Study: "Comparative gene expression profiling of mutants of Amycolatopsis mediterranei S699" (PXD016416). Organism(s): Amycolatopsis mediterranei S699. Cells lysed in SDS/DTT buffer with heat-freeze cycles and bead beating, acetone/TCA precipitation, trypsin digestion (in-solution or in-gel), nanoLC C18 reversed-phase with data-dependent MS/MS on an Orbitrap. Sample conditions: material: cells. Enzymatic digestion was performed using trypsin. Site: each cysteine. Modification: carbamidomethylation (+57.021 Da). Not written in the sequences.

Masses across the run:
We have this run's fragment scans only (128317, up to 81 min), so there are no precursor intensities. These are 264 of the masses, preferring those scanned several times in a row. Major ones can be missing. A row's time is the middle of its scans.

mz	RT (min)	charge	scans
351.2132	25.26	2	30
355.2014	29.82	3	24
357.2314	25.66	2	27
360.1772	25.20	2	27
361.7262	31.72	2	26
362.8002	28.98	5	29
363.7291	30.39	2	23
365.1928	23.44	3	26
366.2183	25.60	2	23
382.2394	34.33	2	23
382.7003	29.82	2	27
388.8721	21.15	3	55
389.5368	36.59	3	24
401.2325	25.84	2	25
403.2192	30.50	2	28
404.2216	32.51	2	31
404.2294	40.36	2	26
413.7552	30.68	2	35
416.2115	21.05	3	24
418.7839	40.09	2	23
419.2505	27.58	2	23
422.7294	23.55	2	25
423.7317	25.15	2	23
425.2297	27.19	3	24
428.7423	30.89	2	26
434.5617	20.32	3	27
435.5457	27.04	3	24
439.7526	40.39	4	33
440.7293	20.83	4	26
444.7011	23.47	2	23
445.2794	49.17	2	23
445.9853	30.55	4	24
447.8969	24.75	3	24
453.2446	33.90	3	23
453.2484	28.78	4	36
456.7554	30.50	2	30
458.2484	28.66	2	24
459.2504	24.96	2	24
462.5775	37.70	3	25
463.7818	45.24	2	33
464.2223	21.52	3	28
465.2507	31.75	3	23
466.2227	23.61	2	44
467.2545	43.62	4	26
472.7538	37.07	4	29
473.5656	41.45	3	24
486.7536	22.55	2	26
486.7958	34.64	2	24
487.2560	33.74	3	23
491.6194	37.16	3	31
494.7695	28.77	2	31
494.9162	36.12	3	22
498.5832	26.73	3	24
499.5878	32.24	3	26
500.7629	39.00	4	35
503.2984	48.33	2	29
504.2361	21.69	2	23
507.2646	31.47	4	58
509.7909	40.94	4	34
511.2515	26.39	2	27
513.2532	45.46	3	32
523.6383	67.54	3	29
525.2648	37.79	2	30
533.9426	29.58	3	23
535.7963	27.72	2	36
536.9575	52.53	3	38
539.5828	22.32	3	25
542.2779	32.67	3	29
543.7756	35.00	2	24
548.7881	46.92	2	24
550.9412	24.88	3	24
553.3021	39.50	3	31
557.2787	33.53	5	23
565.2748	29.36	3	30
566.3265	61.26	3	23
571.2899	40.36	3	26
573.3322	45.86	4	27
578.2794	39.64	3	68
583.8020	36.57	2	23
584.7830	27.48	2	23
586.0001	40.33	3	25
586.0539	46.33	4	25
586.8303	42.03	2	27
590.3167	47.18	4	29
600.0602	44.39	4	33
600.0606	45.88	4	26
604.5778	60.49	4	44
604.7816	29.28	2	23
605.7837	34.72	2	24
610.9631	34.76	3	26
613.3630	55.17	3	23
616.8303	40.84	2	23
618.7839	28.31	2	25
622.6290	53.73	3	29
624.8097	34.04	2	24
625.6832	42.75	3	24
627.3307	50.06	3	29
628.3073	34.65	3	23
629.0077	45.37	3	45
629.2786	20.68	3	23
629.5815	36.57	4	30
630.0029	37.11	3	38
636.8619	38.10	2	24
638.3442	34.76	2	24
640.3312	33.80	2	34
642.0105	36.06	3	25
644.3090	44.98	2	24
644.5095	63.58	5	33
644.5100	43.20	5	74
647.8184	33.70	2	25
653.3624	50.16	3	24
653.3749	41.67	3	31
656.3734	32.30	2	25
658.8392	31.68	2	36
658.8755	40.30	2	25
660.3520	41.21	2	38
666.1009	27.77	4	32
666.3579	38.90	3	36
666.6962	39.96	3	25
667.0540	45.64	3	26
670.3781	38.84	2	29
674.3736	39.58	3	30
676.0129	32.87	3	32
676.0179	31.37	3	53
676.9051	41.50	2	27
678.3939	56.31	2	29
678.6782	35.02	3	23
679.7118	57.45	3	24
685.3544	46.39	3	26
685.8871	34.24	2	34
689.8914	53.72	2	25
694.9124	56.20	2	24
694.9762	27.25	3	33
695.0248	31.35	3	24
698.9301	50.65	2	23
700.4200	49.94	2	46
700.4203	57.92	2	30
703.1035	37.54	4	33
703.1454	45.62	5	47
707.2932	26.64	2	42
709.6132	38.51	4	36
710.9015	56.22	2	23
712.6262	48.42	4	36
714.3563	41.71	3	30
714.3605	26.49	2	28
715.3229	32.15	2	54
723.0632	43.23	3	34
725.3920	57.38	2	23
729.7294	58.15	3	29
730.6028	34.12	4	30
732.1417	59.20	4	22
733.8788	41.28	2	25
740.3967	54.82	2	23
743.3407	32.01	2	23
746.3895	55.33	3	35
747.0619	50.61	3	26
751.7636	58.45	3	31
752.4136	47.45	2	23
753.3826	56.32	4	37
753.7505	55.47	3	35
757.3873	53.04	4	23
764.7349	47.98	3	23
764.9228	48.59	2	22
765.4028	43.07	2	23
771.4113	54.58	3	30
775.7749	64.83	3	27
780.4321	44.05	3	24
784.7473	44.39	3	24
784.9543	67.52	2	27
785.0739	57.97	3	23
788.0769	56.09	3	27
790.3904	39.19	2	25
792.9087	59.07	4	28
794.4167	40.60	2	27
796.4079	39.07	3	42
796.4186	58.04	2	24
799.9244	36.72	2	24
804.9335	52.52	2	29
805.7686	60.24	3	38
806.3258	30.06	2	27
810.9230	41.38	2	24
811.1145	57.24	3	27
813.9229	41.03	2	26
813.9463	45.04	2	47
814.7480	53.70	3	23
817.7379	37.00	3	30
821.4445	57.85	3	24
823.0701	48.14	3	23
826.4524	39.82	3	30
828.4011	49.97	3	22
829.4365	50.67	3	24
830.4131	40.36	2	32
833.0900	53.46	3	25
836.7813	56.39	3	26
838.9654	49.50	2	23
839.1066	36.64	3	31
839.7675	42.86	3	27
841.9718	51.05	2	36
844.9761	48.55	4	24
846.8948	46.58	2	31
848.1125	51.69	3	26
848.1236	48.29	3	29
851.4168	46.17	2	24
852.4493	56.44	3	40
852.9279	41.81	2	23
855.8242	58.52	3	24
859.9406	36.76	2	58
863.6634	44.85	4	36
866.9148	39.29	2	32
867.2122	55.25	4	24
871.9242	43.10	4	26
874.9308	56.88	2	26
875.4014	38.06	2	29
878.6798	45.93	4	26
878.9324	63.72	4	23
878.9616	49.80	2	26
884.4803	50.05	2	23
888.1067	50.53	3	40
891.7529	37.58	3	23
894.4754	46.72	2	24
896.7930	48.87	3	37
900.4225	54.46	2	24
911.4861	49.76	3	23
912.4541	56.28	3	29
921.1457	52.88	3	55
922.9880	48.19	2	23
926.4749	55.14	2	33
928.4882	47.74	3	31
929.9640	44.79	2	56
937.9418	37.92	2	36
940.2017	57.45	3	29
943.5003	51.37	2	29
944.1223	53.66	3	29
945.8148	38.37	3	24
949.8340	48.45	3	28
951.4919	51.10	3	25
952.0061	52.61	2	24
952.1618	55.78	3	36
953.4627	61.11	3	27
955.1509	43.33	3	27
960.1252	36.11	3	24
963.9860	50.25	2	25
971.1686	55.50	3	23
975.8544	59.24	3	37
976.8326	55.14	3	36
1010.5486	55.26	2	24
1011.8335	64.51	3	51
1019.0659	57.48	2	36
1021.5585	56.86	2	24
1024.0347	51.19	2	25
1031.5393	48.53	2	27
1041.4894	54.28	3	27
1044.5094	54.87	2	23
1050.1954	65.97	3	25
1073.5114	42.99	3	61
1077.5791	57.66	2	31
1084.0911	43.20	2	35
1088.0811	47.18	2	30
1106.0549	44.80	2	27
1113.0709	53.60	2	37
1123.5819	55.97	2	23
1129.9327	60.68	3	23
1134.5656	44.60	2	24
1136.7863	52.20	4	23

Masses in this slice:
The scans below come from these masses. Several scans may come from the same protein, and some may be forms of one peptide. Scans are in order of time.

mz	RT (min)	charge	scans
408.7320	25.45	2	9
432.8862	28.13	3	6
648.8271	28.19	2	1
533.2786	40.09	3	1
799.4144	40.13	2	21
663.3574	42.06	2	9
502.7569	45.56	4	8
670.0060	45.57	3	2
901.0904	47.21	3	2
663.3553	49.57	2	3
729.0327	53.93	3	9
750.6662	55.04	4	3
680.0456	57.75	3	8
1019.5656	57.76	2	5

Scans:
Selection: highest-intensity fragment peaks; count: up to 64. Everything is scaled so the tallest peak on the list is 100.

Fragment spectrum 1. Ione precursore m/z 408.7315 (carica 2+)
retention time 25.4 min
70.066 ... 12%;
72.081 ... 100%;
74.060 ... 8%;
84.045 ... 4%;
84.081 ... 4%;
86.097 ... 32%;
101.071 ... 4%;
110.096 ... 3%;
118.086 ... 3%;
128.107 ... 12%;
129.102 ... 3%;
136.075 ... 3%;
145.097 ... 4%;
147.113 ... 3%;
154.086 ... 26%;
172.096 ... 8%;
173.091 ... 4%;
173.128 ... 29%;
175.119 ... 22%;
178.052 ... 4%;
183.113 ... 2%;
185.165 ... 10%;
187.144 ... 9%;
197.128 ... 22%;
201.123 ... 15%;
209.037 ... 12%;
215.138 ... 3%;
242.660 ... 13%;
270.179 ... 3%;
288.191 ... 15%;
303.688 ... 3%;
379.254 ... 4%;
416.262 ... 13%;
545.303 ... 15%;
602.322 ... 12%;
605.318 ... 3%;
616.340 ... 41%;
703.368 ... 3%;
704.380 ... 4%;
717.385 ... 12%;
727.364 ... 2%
Marked peaks: 175.119 is y1, 416.262 is y3, 545.303 is y4, 616.340 is y5, 717.385 is y6, 201.123 is b2, 183.113 is b2-H2O, 173.128 is a2, 145.097 is TA-CO internal, 173.091 is TA internal, 72.081 is V immonium, 74.060 is T immonium, 84.045 is E-H2O immonium, 86.097 is L/I immonium, 101.071 is Q immonium
Best hit: VTAEQLR (very high, 98%)

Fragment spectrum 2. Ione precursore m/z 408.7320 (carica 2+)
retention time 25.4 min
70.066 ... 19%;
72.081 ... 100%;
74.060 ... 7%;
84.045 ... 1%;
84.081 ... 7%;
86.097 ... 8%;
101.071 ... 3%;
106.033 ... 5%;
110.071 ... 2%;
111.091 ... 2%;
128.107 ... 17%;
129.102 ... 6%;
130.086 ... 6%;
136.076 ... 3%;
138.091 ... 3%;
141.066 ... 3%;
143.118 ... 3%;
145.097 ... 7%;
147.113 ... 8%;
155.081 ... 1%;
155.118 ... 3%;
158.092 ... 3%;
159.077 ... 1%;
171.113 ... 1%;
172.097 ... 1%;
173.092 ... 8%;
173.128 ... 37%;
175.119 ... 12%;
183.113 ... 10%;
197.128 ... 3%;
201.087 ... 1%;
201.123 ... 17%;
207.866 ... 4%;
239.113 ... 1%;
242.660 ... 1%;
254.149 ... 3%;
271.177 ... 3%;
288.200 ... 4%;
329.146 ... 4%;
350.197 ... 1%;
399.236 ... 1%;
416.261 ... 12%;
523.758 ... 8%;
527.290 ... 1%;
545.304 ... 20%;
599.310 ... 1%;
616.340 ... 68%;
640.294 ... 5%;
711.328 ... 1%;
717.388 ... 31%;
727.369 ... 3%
Same precursor as scan 1 and at about the same time. Shared peaks include that scan's b2, y1, y3, y4, y5 and y6.
Marked peaks: 175.119 is y1, 288.200 is y2, 416.261 is y3, 545.304 is y4, 616.340 is y5, 717.388 is y6, 201.123 is b2, 158.092 is y1-NH3, 271.177 is y2-NH3, 399.236 is y3-NH3, 527.290 is y4-H2O, 599.310 is y5-NH3, 183.113 is b2-H2O, 254.149 is b3-H2O, 173.128 is a2, 145.097 is TA-CO internal, 155.081 is TA-H2O internal, 173.092 is TA internal, 201.087 is AE internal, 329.146 is AEQ internal, 72.081 is V immonium, 74.060 is T immonium, 84.045 is E-H2O immonium, 86.097 is L/I immonium, 101.071 is Q immonium
Best hit: VTAEQLR (very high, 99%)

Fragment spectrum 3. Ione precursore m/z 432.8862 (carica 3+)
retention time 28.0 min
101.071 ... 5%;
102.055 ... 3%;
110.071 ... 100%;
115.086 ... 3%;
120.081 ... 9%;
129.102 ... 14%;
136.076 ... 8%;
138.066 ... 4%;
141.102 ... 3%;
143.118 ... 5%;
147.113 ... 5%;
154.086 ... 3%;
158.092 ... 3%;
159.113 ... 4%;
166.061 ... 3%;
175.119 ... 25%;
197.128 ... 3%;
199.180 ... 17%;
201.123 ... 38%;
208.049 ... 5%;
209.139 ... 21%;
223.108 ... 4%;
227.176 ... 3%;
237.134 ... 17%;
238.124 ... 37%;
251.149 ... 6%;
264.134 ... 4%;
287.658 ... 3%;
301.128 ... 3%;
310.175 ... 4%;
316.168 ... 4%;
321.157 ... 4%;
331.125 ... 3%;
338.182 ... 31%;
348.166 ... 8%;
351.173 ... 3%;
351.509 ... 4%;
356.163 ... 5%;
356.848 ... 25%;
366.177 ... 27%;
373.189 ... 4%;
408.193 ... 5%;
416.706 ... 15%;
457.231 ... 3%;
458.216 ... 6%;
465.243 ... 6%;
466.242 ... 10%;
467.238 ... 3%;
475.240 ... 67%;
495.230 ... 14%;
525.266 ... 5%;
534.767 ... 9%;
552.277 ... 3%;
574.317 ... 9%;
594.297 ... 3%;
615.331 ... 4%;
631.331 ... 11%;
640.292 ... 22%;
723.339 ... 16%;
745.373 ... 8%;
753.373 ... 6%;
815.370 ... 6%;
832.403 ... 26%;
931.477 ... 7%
Marked peaks: 175.119 is y1, 338.182 is y2, 475.240 is y3, 238.124 is y3++, 287.658 is y4++, 631.331 is y5, 316.168 is y5++, 745.373 is y6, 373.189 is y6++, 832.403 is y7, 416.706 is y7++, 931.477 is y8, 466.242 is y8++, 534.767 is y9++, 356.848 is y9+++, 366.177 is b3, 465.243 is b4, 552.277 is b5, 723.339 is b7, 158.092 is y1-NH3, 321.157 is y2-NH3, 458.216 is y3-NH3, 815.370 is y7-NH3, 408.193 is y7-NH3++, 457.231 is y8-H2O++, 348.166 is b3-H2O, 201.123 is a2, 209.139 is HV-CO internal, 237.134 is HV internal, 251.149 is LH internal, 301.128 is HY internal, 110.071 is H immonium, 136.076 is Y immonium
Best hit: DLHVSNGVHYR (very high, 99%)

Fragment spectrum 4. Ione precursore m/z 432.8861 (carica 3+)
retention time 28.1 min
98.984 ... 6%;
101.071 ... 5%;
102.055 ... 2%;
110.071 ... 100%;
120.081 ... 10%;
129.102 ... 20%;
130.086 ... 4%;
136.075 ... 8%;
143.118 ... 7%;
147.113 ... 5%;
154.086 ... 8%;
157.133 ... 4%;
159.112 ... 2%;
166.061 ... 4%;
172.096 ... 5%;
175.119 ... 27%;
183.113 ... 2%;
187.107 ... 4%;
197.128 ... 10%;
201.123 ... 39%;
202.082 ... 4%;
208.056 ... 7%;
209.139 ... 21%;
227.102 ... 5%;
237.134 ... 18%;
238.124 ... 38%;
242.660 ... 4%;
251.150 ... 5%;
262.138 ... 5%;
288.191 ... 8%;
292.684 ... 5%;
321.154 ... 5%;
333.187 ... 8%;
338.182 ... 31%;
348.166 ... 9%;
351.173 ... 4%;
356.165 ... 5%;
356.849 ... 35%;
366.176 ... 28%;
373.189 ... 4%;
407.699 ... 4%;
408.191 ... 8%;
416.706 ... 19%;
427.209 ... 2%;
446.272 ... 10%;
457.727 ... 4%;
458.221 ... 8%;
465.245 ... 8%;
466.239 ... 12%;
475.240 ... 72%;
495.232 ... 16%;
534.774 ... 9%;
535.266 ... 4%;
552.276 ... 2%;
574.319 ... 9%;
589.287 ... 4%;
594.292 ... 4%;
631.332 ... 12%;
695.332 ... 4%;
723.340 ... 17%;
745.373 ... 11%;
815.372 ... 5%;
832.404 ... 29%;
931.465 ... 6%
Same precursor as scan 3 and at about the same time. Shared peaks include that scan's y6, y6++, y7, y7++, y8, y8++, y9++ and y9+++.
Marked peaks: 175.119 is y1, 338.182 is y2, 475.240 is y3, 238.124 is y3++, 631.332 is y5, 745.373 is y6, 373.189 is y6++, 832.404 is y7, 416.706 is y7++, 931.465 is y8, 466.239 is y8++, 534.774 is y9++, 356.849 is y9+++, 366.176 is b3, 465.245 is b4, 552.276 is b5, 723.340 is b7, 321.154 is y2-NH3, 815.372 is y7-NH3, 407.699 is y7-H2O++, 408.191 is y7-NH3++, 457.727 is y8-NH3++, 348.166 is b3-H2O, 201.123 is a2, 427.209 is p-NH3+++, 159.112 is VS-CO internal, 187.107 is VS internal, 202.082 is SN internal, 209.139 is HV-CO internal, 237.134 is HV internal, 251.150 is LH internal, 110.071 is H immonium, 136.075 is Y immonium
Best hit: DLHVSNGVHYR (very high, 99%)

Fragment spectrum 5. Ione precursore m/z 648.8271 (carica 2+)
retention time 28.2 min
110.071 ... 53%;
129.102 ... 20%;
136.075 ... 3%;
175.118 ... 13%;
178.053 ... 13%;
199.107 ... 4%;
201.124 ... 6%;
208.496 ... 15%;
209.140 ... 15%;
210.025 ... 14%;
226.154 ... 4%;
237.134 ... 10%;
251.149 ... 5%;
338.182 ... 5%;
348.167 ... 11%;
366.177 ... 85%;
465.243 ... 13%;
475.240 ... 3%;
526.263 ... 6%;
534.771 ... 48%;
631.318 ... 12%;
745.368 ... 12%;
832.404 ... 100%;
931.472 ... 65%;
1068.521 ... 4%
Same neutral mass as scan 3, in a different charge state and at about the same time. Recurring here: scan 3's b4, y1, y2, y3, y6, y7, y8 and y9++.
Marked peaks: 175.118 is y1, 338.182 is y2, 475.240 is y3, 745.368 is y6, 832.404 is y7, 931.472 is y8, 1068.521 is y9, 534.771 is y9++, 366.177 is b3, 465.243 is b4, 348.167 is b3-H2O, 201.124 is a2, 209.140 is HV-CO internal, 237.134 is HV internal, 251.149 is LH internal, 110.071 is H immonium, 136.075 is Y immonium
Best hit: DLHVSNGVHYR (very high, 99%)

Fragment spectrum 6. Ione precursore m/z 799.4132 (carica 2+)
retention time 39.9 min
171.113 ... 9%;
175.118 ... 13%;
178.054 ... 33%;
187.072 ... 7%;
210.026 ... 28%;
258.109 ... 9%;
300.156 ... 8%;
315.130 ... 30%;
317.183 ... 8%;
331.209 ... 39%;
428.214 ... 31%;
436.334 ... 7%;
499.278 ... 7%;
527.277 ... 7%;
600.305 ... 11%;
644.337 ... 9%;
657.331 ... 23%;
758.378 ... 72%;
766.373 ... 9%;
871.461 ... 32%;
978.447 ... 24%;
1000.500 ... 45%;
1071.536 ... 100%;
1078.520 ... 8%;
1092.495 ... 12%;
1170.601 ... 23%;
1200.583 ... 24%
Marked peaks: 175.118 is y1, 331.209 is y3, 600.305 is y6, 657.331 is y7, 758.378 is y8, 871.461 is y9, 1000.500 is y10, 1071.536 is y11, 1170.601 is y12, 171.113 is b2, 300.156 is b3, 428.214 is b4, 527.277 is b5, 187.072 is GE internal, 258.109 is EQ internal, 315.130 is GEQ internal
Best hit: LGEQVAEITGGPDGVR (very high, 99%)
Further peaks fit a co-eluting peptide: HVQVGSIGADNPENPDVSEEFR/3 at m/z 799.38, with 766.373 is y6, 978.447 is y8, 1078.520 is b11, 1092.495 is y9

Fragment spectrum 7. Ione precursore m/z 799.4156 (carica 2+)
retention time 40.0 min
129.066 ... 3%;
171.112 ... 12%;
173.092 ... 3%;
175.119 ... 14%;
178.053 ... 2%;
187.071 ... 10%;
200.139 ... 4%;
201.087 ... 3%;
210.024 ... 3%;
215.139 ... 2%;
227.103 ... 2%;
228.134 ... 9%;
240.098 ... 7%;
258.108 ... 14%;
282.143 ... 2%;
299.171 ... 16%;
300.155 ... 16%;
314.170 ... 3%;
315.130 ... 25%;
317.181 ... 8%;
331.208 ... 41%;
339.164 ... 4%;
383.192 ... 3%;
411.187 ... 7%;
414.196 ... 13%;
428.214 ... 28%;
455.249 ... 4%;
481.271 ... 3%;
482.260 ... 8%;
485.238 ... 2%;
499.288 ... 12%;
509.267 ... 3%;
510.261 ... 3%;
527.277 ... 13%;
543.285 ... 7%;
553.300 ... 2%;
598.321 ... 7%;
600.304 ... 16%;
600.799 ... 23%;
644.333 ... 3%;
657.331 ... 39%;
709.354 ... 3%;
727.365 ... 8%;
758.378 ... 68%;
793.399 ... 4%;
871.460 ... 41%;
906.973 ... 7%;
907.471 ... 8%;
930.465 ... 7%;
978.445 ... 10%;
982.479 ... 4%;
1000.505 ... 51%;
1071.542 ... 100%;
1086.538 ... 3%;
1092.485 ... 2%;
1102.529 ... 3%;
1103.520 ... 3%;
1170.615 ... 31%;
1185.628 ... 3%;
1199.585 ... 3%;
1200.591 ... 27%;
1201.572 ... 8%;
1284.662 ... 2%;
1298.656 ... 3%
Same precursor as scan 6 and at about the same time. Shared peaks include scan 6's y3, y6, y7, y8, y9, y10, y11 and y12.
Marked peaks: 175.119 is y1, 331.208 is y3, 543.285 is y5, 600.304 is y6, 657.331 is y7, 758.378 is y8, 871.460 is y9, 1000.505 is y10, 1071.542 is y11, 1170.615 is y12, 171.112 is b2, 300.155 is b3, 428.214 is b4, 527.277 is b5, 598.321 is b6, 727.365 is b7, 282.143 is b3-H2O, 411.187 is b4-NH3, 509.267 is b5-H2O, 510.261 is b5-NH3, 709.354 is b7-H2O, 499.288 is a5, 173.092 is AE-CO internal, 187.071 is GE internal, 200.139 is QV-CO internal, 201.087 is AE internal, 215.139 is IT internal, 228.134 is QV internal, 240.098 is EQ-H2O internal, 258.108 is EQ internal, 299.171 is QVA internal, 314.170 is AEI internal, 315.130 is GEQ internal, 414.196 is GEQV internal
Best hit: LGEQVAEITGGPDGVR (very high, 99%)

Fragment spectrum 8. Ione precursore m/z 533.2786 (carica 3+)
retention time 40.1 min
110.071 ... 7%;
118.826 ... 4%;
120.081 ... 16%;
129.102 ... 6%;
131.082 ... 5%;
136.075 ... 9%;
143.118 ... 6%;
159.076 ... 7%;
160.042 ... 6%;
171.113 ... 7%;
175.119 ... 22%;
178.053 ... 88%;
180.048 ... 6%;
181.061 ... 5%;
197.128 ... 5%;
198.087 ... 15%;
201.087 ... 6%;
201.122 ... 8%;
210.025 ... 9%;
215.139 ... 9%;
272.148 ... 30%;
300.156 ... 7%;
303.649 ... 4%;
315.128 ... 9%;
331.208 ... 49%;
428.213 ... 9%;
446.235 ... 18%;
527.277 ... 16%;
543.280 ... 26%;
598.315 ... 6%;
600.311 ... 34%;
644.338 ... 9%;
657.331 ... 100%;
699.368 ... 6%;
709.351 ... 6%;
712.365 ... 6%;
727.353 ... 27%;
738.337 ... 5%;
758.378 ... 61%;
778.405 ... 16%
The same neutral mass as scan 6, at another charge and at about the same time. Shared peaks include that scan's b3, b4, b5, y1, y3, y6, y7 and y8.
Marked peaks: 175.119 is y1, 331.208 is y3, 446.235 is y4, 272.148 is y5++, 600.311 is y6, 657.331 is y7, 758.378 is y8, 171.113 is b2, 300.156 is b3, 428.213 is b4, 527.277 is b5, 598.315 is b6, 709.351 is b7-H2O, 143.118 is a2, 131.082 is TG-CO internal, 159.076 is TG internal, 197.128 is IT-H2O internal, 201.087 is AE internal, 215.139 is IT internal, 315.128 is GEQ internal
Best hit: LGEQVAEITGGPDGVR (very high, 99%)

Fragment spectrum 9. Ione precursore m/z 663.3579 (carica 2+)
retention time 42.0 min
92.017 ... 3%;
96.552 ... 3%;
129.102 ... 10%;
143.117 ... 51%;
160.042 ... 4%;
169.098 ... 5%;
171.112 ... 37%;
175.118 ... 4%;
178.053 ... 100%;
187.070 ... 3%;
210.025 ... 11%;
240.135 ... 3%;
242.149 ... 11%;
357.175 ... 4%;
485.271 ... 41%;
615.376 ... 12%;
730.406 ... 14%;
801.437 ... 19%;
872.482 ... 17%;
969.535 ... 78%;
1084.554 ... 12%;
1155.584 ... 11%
Marked peaks: 175.118 is y1, 615.376 is y5, 730.406 is y6, 801.437 is y7, 872.482 is y8, 969.535 is y9, 485.271 is y9++, 1084.554 is y10, 1155.584 is y11, 171.112 is b2, 242.149 is b3, 357.175 is b4, 143.117 is a2, 169.098 is PA internal, 187.070 is AD internal, 240.135 is PAA internal
Best hit: GLADPAADELVVR (very high, 99%)

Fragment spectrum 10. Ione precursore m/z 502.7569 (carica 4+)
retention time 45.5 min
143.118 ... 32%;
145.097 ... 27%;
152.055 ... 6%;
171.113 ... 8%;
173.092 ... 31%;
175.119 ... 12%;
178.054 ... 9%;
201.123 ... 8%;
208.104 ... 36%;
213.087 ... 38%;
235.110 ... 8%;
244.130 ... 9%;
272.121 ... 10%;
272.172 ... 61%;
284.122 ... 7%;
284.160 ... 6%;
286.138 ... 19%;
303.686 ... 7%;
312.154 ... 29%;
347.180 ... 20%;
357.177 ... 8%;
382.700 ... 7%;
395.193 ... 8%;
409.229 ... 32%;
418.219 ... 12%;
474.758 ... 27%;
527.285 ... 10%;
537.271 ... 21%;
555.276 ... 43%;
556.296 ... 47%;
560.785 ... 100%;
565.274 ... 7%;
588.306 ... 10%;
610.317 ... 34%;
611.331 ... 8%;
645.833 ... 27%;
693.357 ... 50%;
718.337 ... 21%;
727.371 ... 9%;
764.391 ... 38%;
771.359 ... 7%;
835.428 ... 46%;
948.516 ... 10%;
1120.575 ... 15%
Marked peaks: 175.119 is y1, 272.172 is y2, 409.229 is y3, 556.296 is y4, 693.357 is y5, 347.180 is y5++, 764.391 is y6, 382.700 is y6++, 835.428 is y7, 418.219 is y7++, 948.516 is y8, 474.758 is y8++, 1120.575 is y10, 560.785 is y10++, 610.317 is y11++, 645.833 is y12++, 727.371 is y13++, 173.092 is b2, 244.130 is b3, 555.276 is b6, 718.337 is b7, 537.271 is b6-H2O, 771.359 is b8-H2O, 145.097 is a2, 143.118 is AV-CO internal, 171.113 is AV internal, 213.087 is PD internal, 272.121 is VGD internal, 284.122 is APD internal, 286.138 is GDI internal, 312.154 is PDV internal, 357.177 is GDIA internal
Best hit: TAAPDVYAVGDIAAHFHPR (very high, 99%)

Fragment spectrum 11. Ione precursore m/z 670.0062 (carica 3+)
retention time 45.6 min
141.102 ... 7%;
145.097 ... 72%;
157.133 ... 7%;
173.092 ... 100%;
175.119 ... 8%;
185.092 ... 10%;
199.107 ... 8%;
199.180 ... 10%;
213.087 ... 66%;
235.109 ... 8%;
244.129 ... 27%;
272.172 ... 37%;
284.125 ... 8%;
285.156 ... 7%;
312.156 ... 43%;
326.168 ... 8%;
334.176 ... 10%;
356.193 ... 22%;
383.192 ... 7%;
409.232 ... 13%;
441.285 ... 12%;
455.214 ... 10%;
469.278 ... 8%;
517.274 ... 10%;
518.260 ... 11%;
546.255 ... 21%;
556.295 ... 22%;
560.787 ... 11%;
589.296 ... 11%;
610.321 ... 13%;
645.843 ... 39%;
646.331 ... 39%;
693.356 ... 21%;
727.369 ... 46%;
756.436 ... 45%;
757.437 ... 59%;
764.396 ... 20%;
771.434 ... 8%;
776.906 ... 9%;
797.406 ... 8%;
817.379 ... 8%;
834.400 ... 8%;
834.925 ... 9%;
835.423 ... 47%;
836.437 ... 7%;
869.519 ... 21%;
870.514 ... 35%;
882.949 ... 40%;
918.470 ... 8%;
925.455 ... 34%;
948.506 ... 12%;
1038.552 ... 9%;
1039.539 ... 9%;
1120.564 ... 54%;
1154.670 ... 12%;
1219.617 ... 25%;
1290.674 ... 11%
The same neutral mass as scan 10, at another charge and at about the same time. Recurring here: scan 10's y6, y7, y8, y10, y10++, y11++, y12++ and y13++.
Marked peaks: 175.119 is y1, 272.172 is y2, 409.232 is y3, 556.295 is y4, 693.356 is y5, 764.396 is y6, 835.423 is y7, 948.506 is y8, 1120.564 is y10, 560.787 is y10++, 1219.617 is y11, 610.321 is y11++, 1290.674 is y12, 645.843 is y12++, 727.369 is y13++, 776.906 is y14++, 882.949 is y16++, 918.470 is y17++, 173.092 is b2, 244.129 is b3, 145.097 is a2, 185.092 is PD-CO internal, 213.087 is PD internal, 235.109 is YA internal, 284.125 is APD internal, 312.156 is PDV internal, 334.176 is VYA internal, 383.192 is APDV internal, 546.255 is PDVYA internal
Best hit: TAAPDVYAVGDIAAHFHPR (very high, 99%)
Further peaks fit a co-eluting peptide: ALGGGILPVSAVAGR/2 at m/z 669.40, with 356.193 is b5, 469.278 is b6, 756.436 is y8, 869.519 is y9

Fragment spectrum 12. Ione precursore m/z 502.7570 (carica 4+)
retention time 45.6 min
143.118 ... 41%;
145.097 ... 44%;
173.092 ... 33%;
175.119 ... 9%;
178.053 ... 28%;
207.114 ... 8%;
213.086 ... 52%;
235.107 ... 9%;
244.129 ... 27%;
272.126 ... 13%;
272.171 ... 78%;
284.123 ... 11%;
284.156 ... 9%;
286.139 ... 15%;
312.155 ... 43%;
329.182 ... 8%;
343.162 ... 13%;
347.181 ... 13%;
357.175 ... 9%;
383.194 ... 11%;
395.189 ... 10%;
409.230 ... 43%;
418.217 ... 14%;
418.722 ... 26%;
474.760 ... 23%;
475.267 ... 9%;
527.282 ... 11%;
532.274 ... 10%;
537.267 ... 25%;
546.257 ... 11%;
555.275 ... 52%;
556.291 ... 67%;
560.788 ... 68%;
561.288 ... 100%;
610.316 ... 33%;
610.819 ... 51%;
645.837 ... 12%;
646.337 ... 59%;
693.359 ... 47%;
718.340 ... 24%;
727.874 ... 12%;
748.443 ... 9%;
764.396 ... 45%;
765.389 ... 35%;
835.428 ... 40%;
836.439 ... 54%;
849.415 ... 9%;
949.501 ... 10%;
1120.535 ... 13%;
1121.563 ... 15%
Same precursor as scan 10 and at about the same time. Shared peaks include scan 10's y5++, y6, y7, y7++, y8++, y10++, y11++ and y12++.
Marked peaks: 175.119 is y1, 272.171 is y2, 409.230 is y3, 556.291 is y4, 693.359 is y5, 347.181 is y5++, 764.396 is y6, 835.428 is y7, 418.217 is y7++, 474.760 is y8++, 532.274 is y9++, 560.788 is y10++, 610.316 is y11++, 645.837 is y12++, 173.092 is b2, 244.129 is b3, 555.275 is b6, 718.340 is b7, 537.267 is b6-H2O, 145.097 is a2, 527.282 is a6, 207.114 is YA-CO internal, 213.086 is PD internal, 235.107 is YA internal, 272.126 is VGD internal, 284.123 is APD internal, 286.139 is GDI internal, 312.155 is PDV internal, 343.162 is AVGD internal, 357.175 is GDIA internal, 383.194 is APDV internal, 546.257 is PDVYA internal
Best hit: TAAPDVYAVGDIAAHFHPR (very high, 99%)

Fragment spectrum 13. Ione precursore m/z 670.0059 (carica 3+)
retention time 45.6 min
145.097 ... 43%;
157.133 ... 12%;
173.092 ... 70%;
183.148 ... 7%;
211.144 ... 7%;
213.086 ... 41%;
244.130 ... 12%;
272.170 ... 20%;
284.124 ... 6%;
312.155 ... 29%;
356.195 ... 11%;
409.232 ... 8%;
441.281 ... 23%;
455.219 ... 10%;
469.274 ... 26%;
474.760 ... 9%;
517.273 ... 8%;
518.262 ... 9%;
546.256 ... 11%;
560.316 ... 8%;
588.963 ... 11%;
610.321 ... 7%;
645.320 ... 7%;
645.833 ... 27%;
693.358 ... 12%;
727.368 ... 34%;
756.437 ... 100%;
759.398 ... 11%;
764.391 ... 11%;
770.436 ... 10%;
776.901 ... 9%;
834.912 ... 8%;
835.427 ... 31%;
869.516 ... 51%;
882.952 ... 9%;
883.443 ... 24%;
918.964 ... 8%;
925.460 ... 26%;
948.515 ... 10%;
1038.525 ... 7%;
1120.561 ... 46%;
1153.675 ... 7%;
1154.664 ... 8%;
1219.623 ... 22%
Same precursor as scan 11 and at about the same time. Shared peaks include that scan's y8, y10, y11, y11++, y12++, y13++, y14++ and y16++.
Marked peaks: 272.170 is y2, 409.232 is y3, 693.358 is y5, 764.391 is y6, 835.427 is y7, 948.515 is y8, 474.760 is y8++, 1120.561 is y10, 1219.623 is y11, 610.321 is y11++, 645.833 is y12++, 727.368 is y13++, 776.901 is y14++, 882.952 is y16++, 588.963 is y16+++, 173.092 is b2, 244.130 is b3, 145.097 is a2, 213.086 is PD internal, 284.124 is APD internal, 312.155 is PDV internal, 546.256 is PDVYA internal, 645.320 is PDVYAV internal
Best hit: TAAPDVYAVGDIAAHFHPR (very high, 99%)
Further peaks fit a co-eluting peptide: ALGGGILPVSAVAGR/2 at m/z 669.40, with 469.274 is b6, 560.316 is y6, 756.437 is y8, 869.516 is y9

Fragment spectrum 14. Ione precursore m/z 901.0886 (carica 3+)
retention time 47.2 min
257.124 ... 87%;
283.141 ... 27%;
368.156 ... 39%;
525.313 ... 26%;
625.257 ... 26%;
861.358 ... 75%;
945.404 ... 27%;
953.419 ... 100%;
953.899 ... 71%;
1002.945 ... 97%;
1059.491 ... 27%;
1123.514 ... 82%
Marked peaks: 625.257 is y5, 861.358 is y17++, 953.419 is y19++, 1002.945 is y20++, 1059.491 is y21++, 1123.514 is y23++, 257.124 is b4
Best hit: GAAGAQGALVAIANSGSQASDAAHTM[Oxidation]SDR (high, 90%)

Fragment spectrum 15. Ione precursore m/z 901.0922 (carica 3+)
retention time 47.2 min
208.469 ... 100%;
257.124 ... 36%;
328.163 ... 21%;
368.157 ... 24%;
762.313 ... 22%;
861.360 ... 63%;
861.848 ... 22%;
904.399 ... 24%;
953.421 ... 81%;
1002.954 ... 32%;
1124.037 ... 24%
Same precursor as scan 14 and at about the same time. Shared peaks include that scan's b4, y17++, y19++ and y20++.
Marked peaks: 762.313 is y6, 904.399 is y8, 861.360 is y17++, 953.421 is y19++, 1002.954 is y20++, 257.124 is b4, 328.163 is b5
Best hit: GAAGAQGALVAIANSGSQASDAAHTM[Oxidation]SDR (high, 90%)

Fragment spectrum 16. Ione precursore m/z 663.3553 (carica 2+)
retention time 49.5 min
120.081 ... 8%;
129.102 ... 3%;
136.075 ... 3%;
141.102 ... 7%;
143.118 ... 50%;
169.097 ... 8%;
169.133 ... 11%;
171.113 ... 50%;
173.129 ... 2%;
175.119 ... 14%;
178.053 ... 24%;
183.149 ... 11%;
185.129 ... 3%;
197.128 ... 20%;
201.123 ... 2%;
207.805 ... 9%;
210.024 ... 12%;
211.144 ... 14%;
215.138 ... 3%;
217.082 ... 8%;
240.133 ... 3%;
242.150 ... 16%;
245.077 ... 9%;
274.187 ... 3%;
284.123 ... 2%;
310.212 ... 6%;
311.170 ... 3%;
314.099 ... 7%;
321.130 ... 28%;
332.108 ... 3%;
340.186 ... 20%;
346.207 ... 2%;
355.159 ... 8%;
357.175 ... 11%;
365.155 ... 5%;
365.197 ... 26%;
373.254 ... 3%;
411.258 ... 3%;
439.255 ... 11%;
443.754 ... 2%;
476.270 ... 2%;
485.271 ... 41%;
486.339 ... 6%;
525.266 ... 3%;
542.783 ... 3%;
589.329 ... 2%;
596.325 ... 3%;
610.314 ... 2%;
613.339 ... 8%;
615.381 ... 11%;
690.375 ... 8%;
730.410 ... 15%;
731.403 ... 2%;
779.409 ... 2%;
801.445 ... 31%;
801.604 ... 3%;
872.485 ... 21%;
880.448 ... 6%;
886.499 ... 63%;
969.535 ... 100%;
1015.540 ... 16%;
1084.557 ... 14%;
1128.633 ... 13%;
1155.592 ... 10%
Same precursor as scan 9, but 8 min later. The peaks in common include that scan's y5, y6, y7, y8, y9, y9++, y10 and y11.
Marked peaks: 175.119 is y1, 274.187 is y2, 373.254 is y3, 486.339 is y4, 615.381 is y5, 730.410 is y6, 801.445 is y7, 872.485 is y8, 969.535 is y9, 485.271 is y9++, 1084.557 is y10, 542.783 is y10++, 1155.592 is y11, 171.113 is b2, 242.150 is b3, 357.175 is b4, 525.266 is b6, 476.270 is y9-H2O++, 143.118 is a2, 141.102 is PA-CO internal, 169.097 is PA internal, 185.129 is LA internal, 217.082 is DE-CO internal, 240.133 is PAA internal, 245.077 is DE internal, 284.123 is ADP internal, 355.159 is ADPA internal
Best hit: GLADPAADELVVR (very high, 99%)

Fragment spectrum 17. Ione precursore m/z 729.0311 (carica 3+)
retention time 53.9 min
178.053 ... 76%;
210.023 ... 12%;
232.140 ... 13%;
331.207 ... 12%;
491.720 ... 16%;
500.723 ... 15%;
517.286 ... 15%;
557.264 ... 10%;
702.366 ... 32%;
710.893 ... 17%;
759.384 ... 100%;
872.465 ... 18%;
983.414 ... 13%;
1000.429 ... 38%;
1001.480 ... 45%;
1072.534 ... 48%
Marked peaks: 232.140 is y2, 331.207 is y3, 517.286 is y4, 702.366 is y6, 759.384 is y7, 872.465 is y8, 1072.534 is y10, 1000.429 is b9, 500.723 is b9++, 557.264 is b10++, 983.414 is b9-NH3, 491.720 is b9-H2O++
Best hit: QASDHLYNAIAELGNAWVGR (high, 90%)

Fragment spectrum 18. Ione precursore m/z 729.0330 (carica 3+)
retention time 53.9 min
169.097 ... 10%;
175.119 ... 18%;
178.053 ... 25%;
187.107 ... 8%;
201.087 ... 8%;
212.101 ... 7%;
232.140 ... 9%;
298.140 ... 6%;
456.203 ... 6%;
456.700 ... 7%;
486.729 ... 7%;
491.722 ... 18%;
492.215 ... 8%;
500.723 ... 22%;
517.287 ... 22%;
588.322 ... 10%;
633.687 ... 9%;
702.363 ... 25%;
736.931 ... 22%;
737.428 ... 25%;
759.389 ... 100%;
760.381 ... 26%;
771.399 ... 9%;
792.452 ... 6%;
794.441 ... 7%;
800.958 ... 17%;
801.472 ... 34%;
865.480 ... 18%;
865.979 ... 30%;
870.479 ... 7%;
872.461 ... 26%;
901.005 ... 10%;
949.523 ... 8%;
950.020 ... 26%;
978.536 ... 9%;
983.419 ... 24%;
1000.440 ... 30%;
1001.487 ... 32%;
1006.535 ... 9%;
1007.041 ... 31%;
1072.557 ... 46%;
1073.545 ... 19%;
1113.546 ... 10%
Same precursor as scan 17 and at about the same time. Recurring here: that scan's b9, b9++, y2, y4, y6, y7, y8 and y10.
Marked peaks: 175.119 is y1, 232.140 is y2, 517.287 is y4, 588.322 is y5, 702.363 is y6, 759.389 is y7, 872.461 is y8, 1072.557 is y10, 1000.440 is b9, 500.723 is b9++, 1113.546 is b10, 456.203 is b8-H2O++, 456.700 is b8-NH3++, 983.419 is b9-NH3, 491.722 is b9-H2O++, 492.215 is b9-NH3++, 201.087 is AE internal
Best hit: QASDHLYNAIAELGNAWVGR (high, 90%)

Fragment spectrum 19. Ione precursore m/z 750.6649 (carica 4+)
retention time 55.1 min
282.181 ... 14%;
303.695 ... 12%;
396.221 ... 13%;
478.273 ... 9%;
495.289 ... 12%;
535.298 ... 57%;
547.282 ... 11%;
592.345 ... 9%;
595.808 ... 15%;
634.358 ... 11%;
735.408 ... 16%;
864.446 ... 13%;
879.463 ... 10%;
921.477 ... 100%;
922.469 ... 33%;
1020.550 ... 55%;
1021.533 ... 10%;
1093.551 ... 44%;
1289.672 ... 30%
Marked peaks: 478.273 is y4, 535.298 is y5, 634.358 is y6, 735.408 is y7, 864.446 is y8, 921.477 is y9, 1020.550 is y10, 879.463 is b8, 1093.551 is b10, 547.282 is b10++, 595.808 is b11++, 1289.672 is b12, 282.181 is PLA internal, 396.221 is PLAN internal, 495.289 is PLANV internal, 592.345 is PVPLAN internal
Best hit: KHNAEVTVVDPVPVPLANVVGETVGGVFR (high, 90%)

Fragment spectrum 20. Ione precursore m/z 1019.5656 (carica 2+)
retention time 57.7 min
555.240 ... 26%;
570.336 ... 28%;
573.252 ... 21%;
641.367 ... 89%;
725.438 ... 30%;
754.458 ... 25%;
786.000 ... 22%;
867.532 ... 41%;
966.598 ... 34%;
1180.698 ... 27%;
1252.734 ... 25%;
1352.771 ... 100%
Marked peaks: 570.336 is y6, 641.367 is y7, 754.458 is y8, 867.532 is y9, 966.598 is y10, 1180.698 is y12, 1352.771 is y14, 573.252 is b6, 555.240 is b6-H2O
Best hit: LSGGEELTADVVLIAVGAAPR (high, 90%)

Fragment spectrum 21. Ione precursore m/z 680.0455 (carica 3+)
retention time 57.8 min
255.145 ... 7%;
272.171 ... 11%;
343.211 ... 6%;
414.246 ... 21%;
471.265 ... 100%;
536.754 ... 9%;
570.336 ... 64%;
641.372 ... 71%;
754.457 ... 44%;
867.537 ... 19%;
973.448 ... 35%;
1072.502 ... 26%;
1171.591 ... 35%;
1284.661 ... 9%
The same neutral mass as scan 20, in a different charge state and at about the same time. The peaks in common include that scan's y6, y7, y8 and y9.
Marked peaks: 272.171 is y2, 343.211 is y3, 414.246 is y4, 471.265 is y5, 570.336 is y6, 641.372 is y7, 754.457 is y8, 867.537 is y9, 973.448 is b10, 1072.502 is b11, 1171.591 is b12, 1284.661 is b13, 255.145 is y2-NH3
Best hit: LSGGEELTADVVLIAVGAAPR (very high, 99%)

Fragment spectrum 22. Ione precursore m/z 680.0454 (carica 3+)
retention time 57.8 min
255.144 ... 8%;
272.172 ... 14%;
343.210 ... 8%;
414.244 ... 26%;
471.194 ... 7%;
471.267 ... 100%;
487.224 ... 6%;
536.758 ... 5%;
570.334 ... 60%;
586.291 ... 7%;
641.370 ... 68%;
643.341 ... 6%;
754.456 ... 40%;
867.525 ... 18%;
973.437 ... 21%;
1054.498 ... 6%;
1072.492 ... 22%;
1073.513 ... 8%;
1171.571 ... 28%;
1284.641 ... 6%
Same precursor as scan 21 and at about the same time. The peaks in common include scan 21's y2, y3, y4, y5, y6, y7, y8 and y9.
Marked peaks: 272.172 is y2, 343.210 is y3, 414.244 is y4, 471.267 is y5, 570.334 is y6, 641.370 is y7, 754.456 is y8, 867.525 is y9, 973.437 is b10, 1171.571 is b12, 255.144 is y2-NH3, 1054.498 is b11-H2O
Best hit: LSGGEELTADVVLIAVGAAPR (high, 90%)

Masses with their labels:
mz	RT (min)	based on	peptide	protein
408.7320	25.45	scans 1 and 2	VTAEQLR	Ferredoxin reductase (A0A9R0U778)
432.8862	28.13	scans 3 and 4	DLHVSNGVHYR	Ferredoxin reductase (A0A9R0U778)
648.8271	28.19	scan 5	DLHVSNGVHYR	Ferredoxin reductase (A0A9R0U778)
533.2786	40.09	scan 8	LGEQVAEITGGPDGVR	Ferredoxin reductase (A0A9R0U778)
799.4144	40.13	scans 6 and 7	LGEQVAEITGGPDGVR	Ferredoxin reductase (A0A9R0U778)
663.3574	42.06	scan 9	GLADPAADELVVR	Ferredoxin reductase (A0A9R0U778)
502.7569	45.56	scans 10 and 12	TAAPDVYAVGDIAAHFHPR	Ferredoxin reductase (A0A9R0U778)
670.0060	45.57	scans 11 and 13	TAAPDVYAVGDIAAHFHPR	Ferredoxin reductase (A0A9R0U778)
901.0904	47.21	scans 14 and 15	GAAGAQGALVAIANSGSQASDAAHTM[Oxidation]SDR	PPE family domain-containing protein (A0A9R0P739)
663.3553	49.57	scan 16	GLADPAADELVVR	Ferredoxin reductase (A0A9R0U778)
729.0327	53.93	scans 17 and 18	QASDHLYNAIAELGNAWVGR	PPE family domain-containing protein (A0A9R0P739)
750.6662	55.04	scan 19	KHNAEVTVVDPVPVPLANVVGETVGGVFR	Ferredoxin reductase (A0A9R0U778)
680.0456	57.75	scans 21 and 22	LSGGEELTADVVLIAVGAAPR	Ferredoxin reductase (A0A9R0U778)
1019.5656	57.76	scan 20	LSGGEELTADVVLIAVGAAPR	Ferredoxin reductase (A0A9R0U778)

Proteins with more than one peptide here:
- Scans 1, 2, 3, 4, 5, 6, 7, 8, 9, 10, 11, 12, 13, 16, 19, 20, 21 and 22: 7 peptides of Ferredoxin reductase (RAM_09290, A0A9R0U778). These scans cover residues 166-221, 225-245, 270-288, 338-350 and 393-399 of its 407 residues.
- Scans 14, 15, 17 and 18: 2 peptides of PPE family domain-containing protein (RAM_44900, A0A9R0P739). These scans cover residues 91-139 of its 471 residues.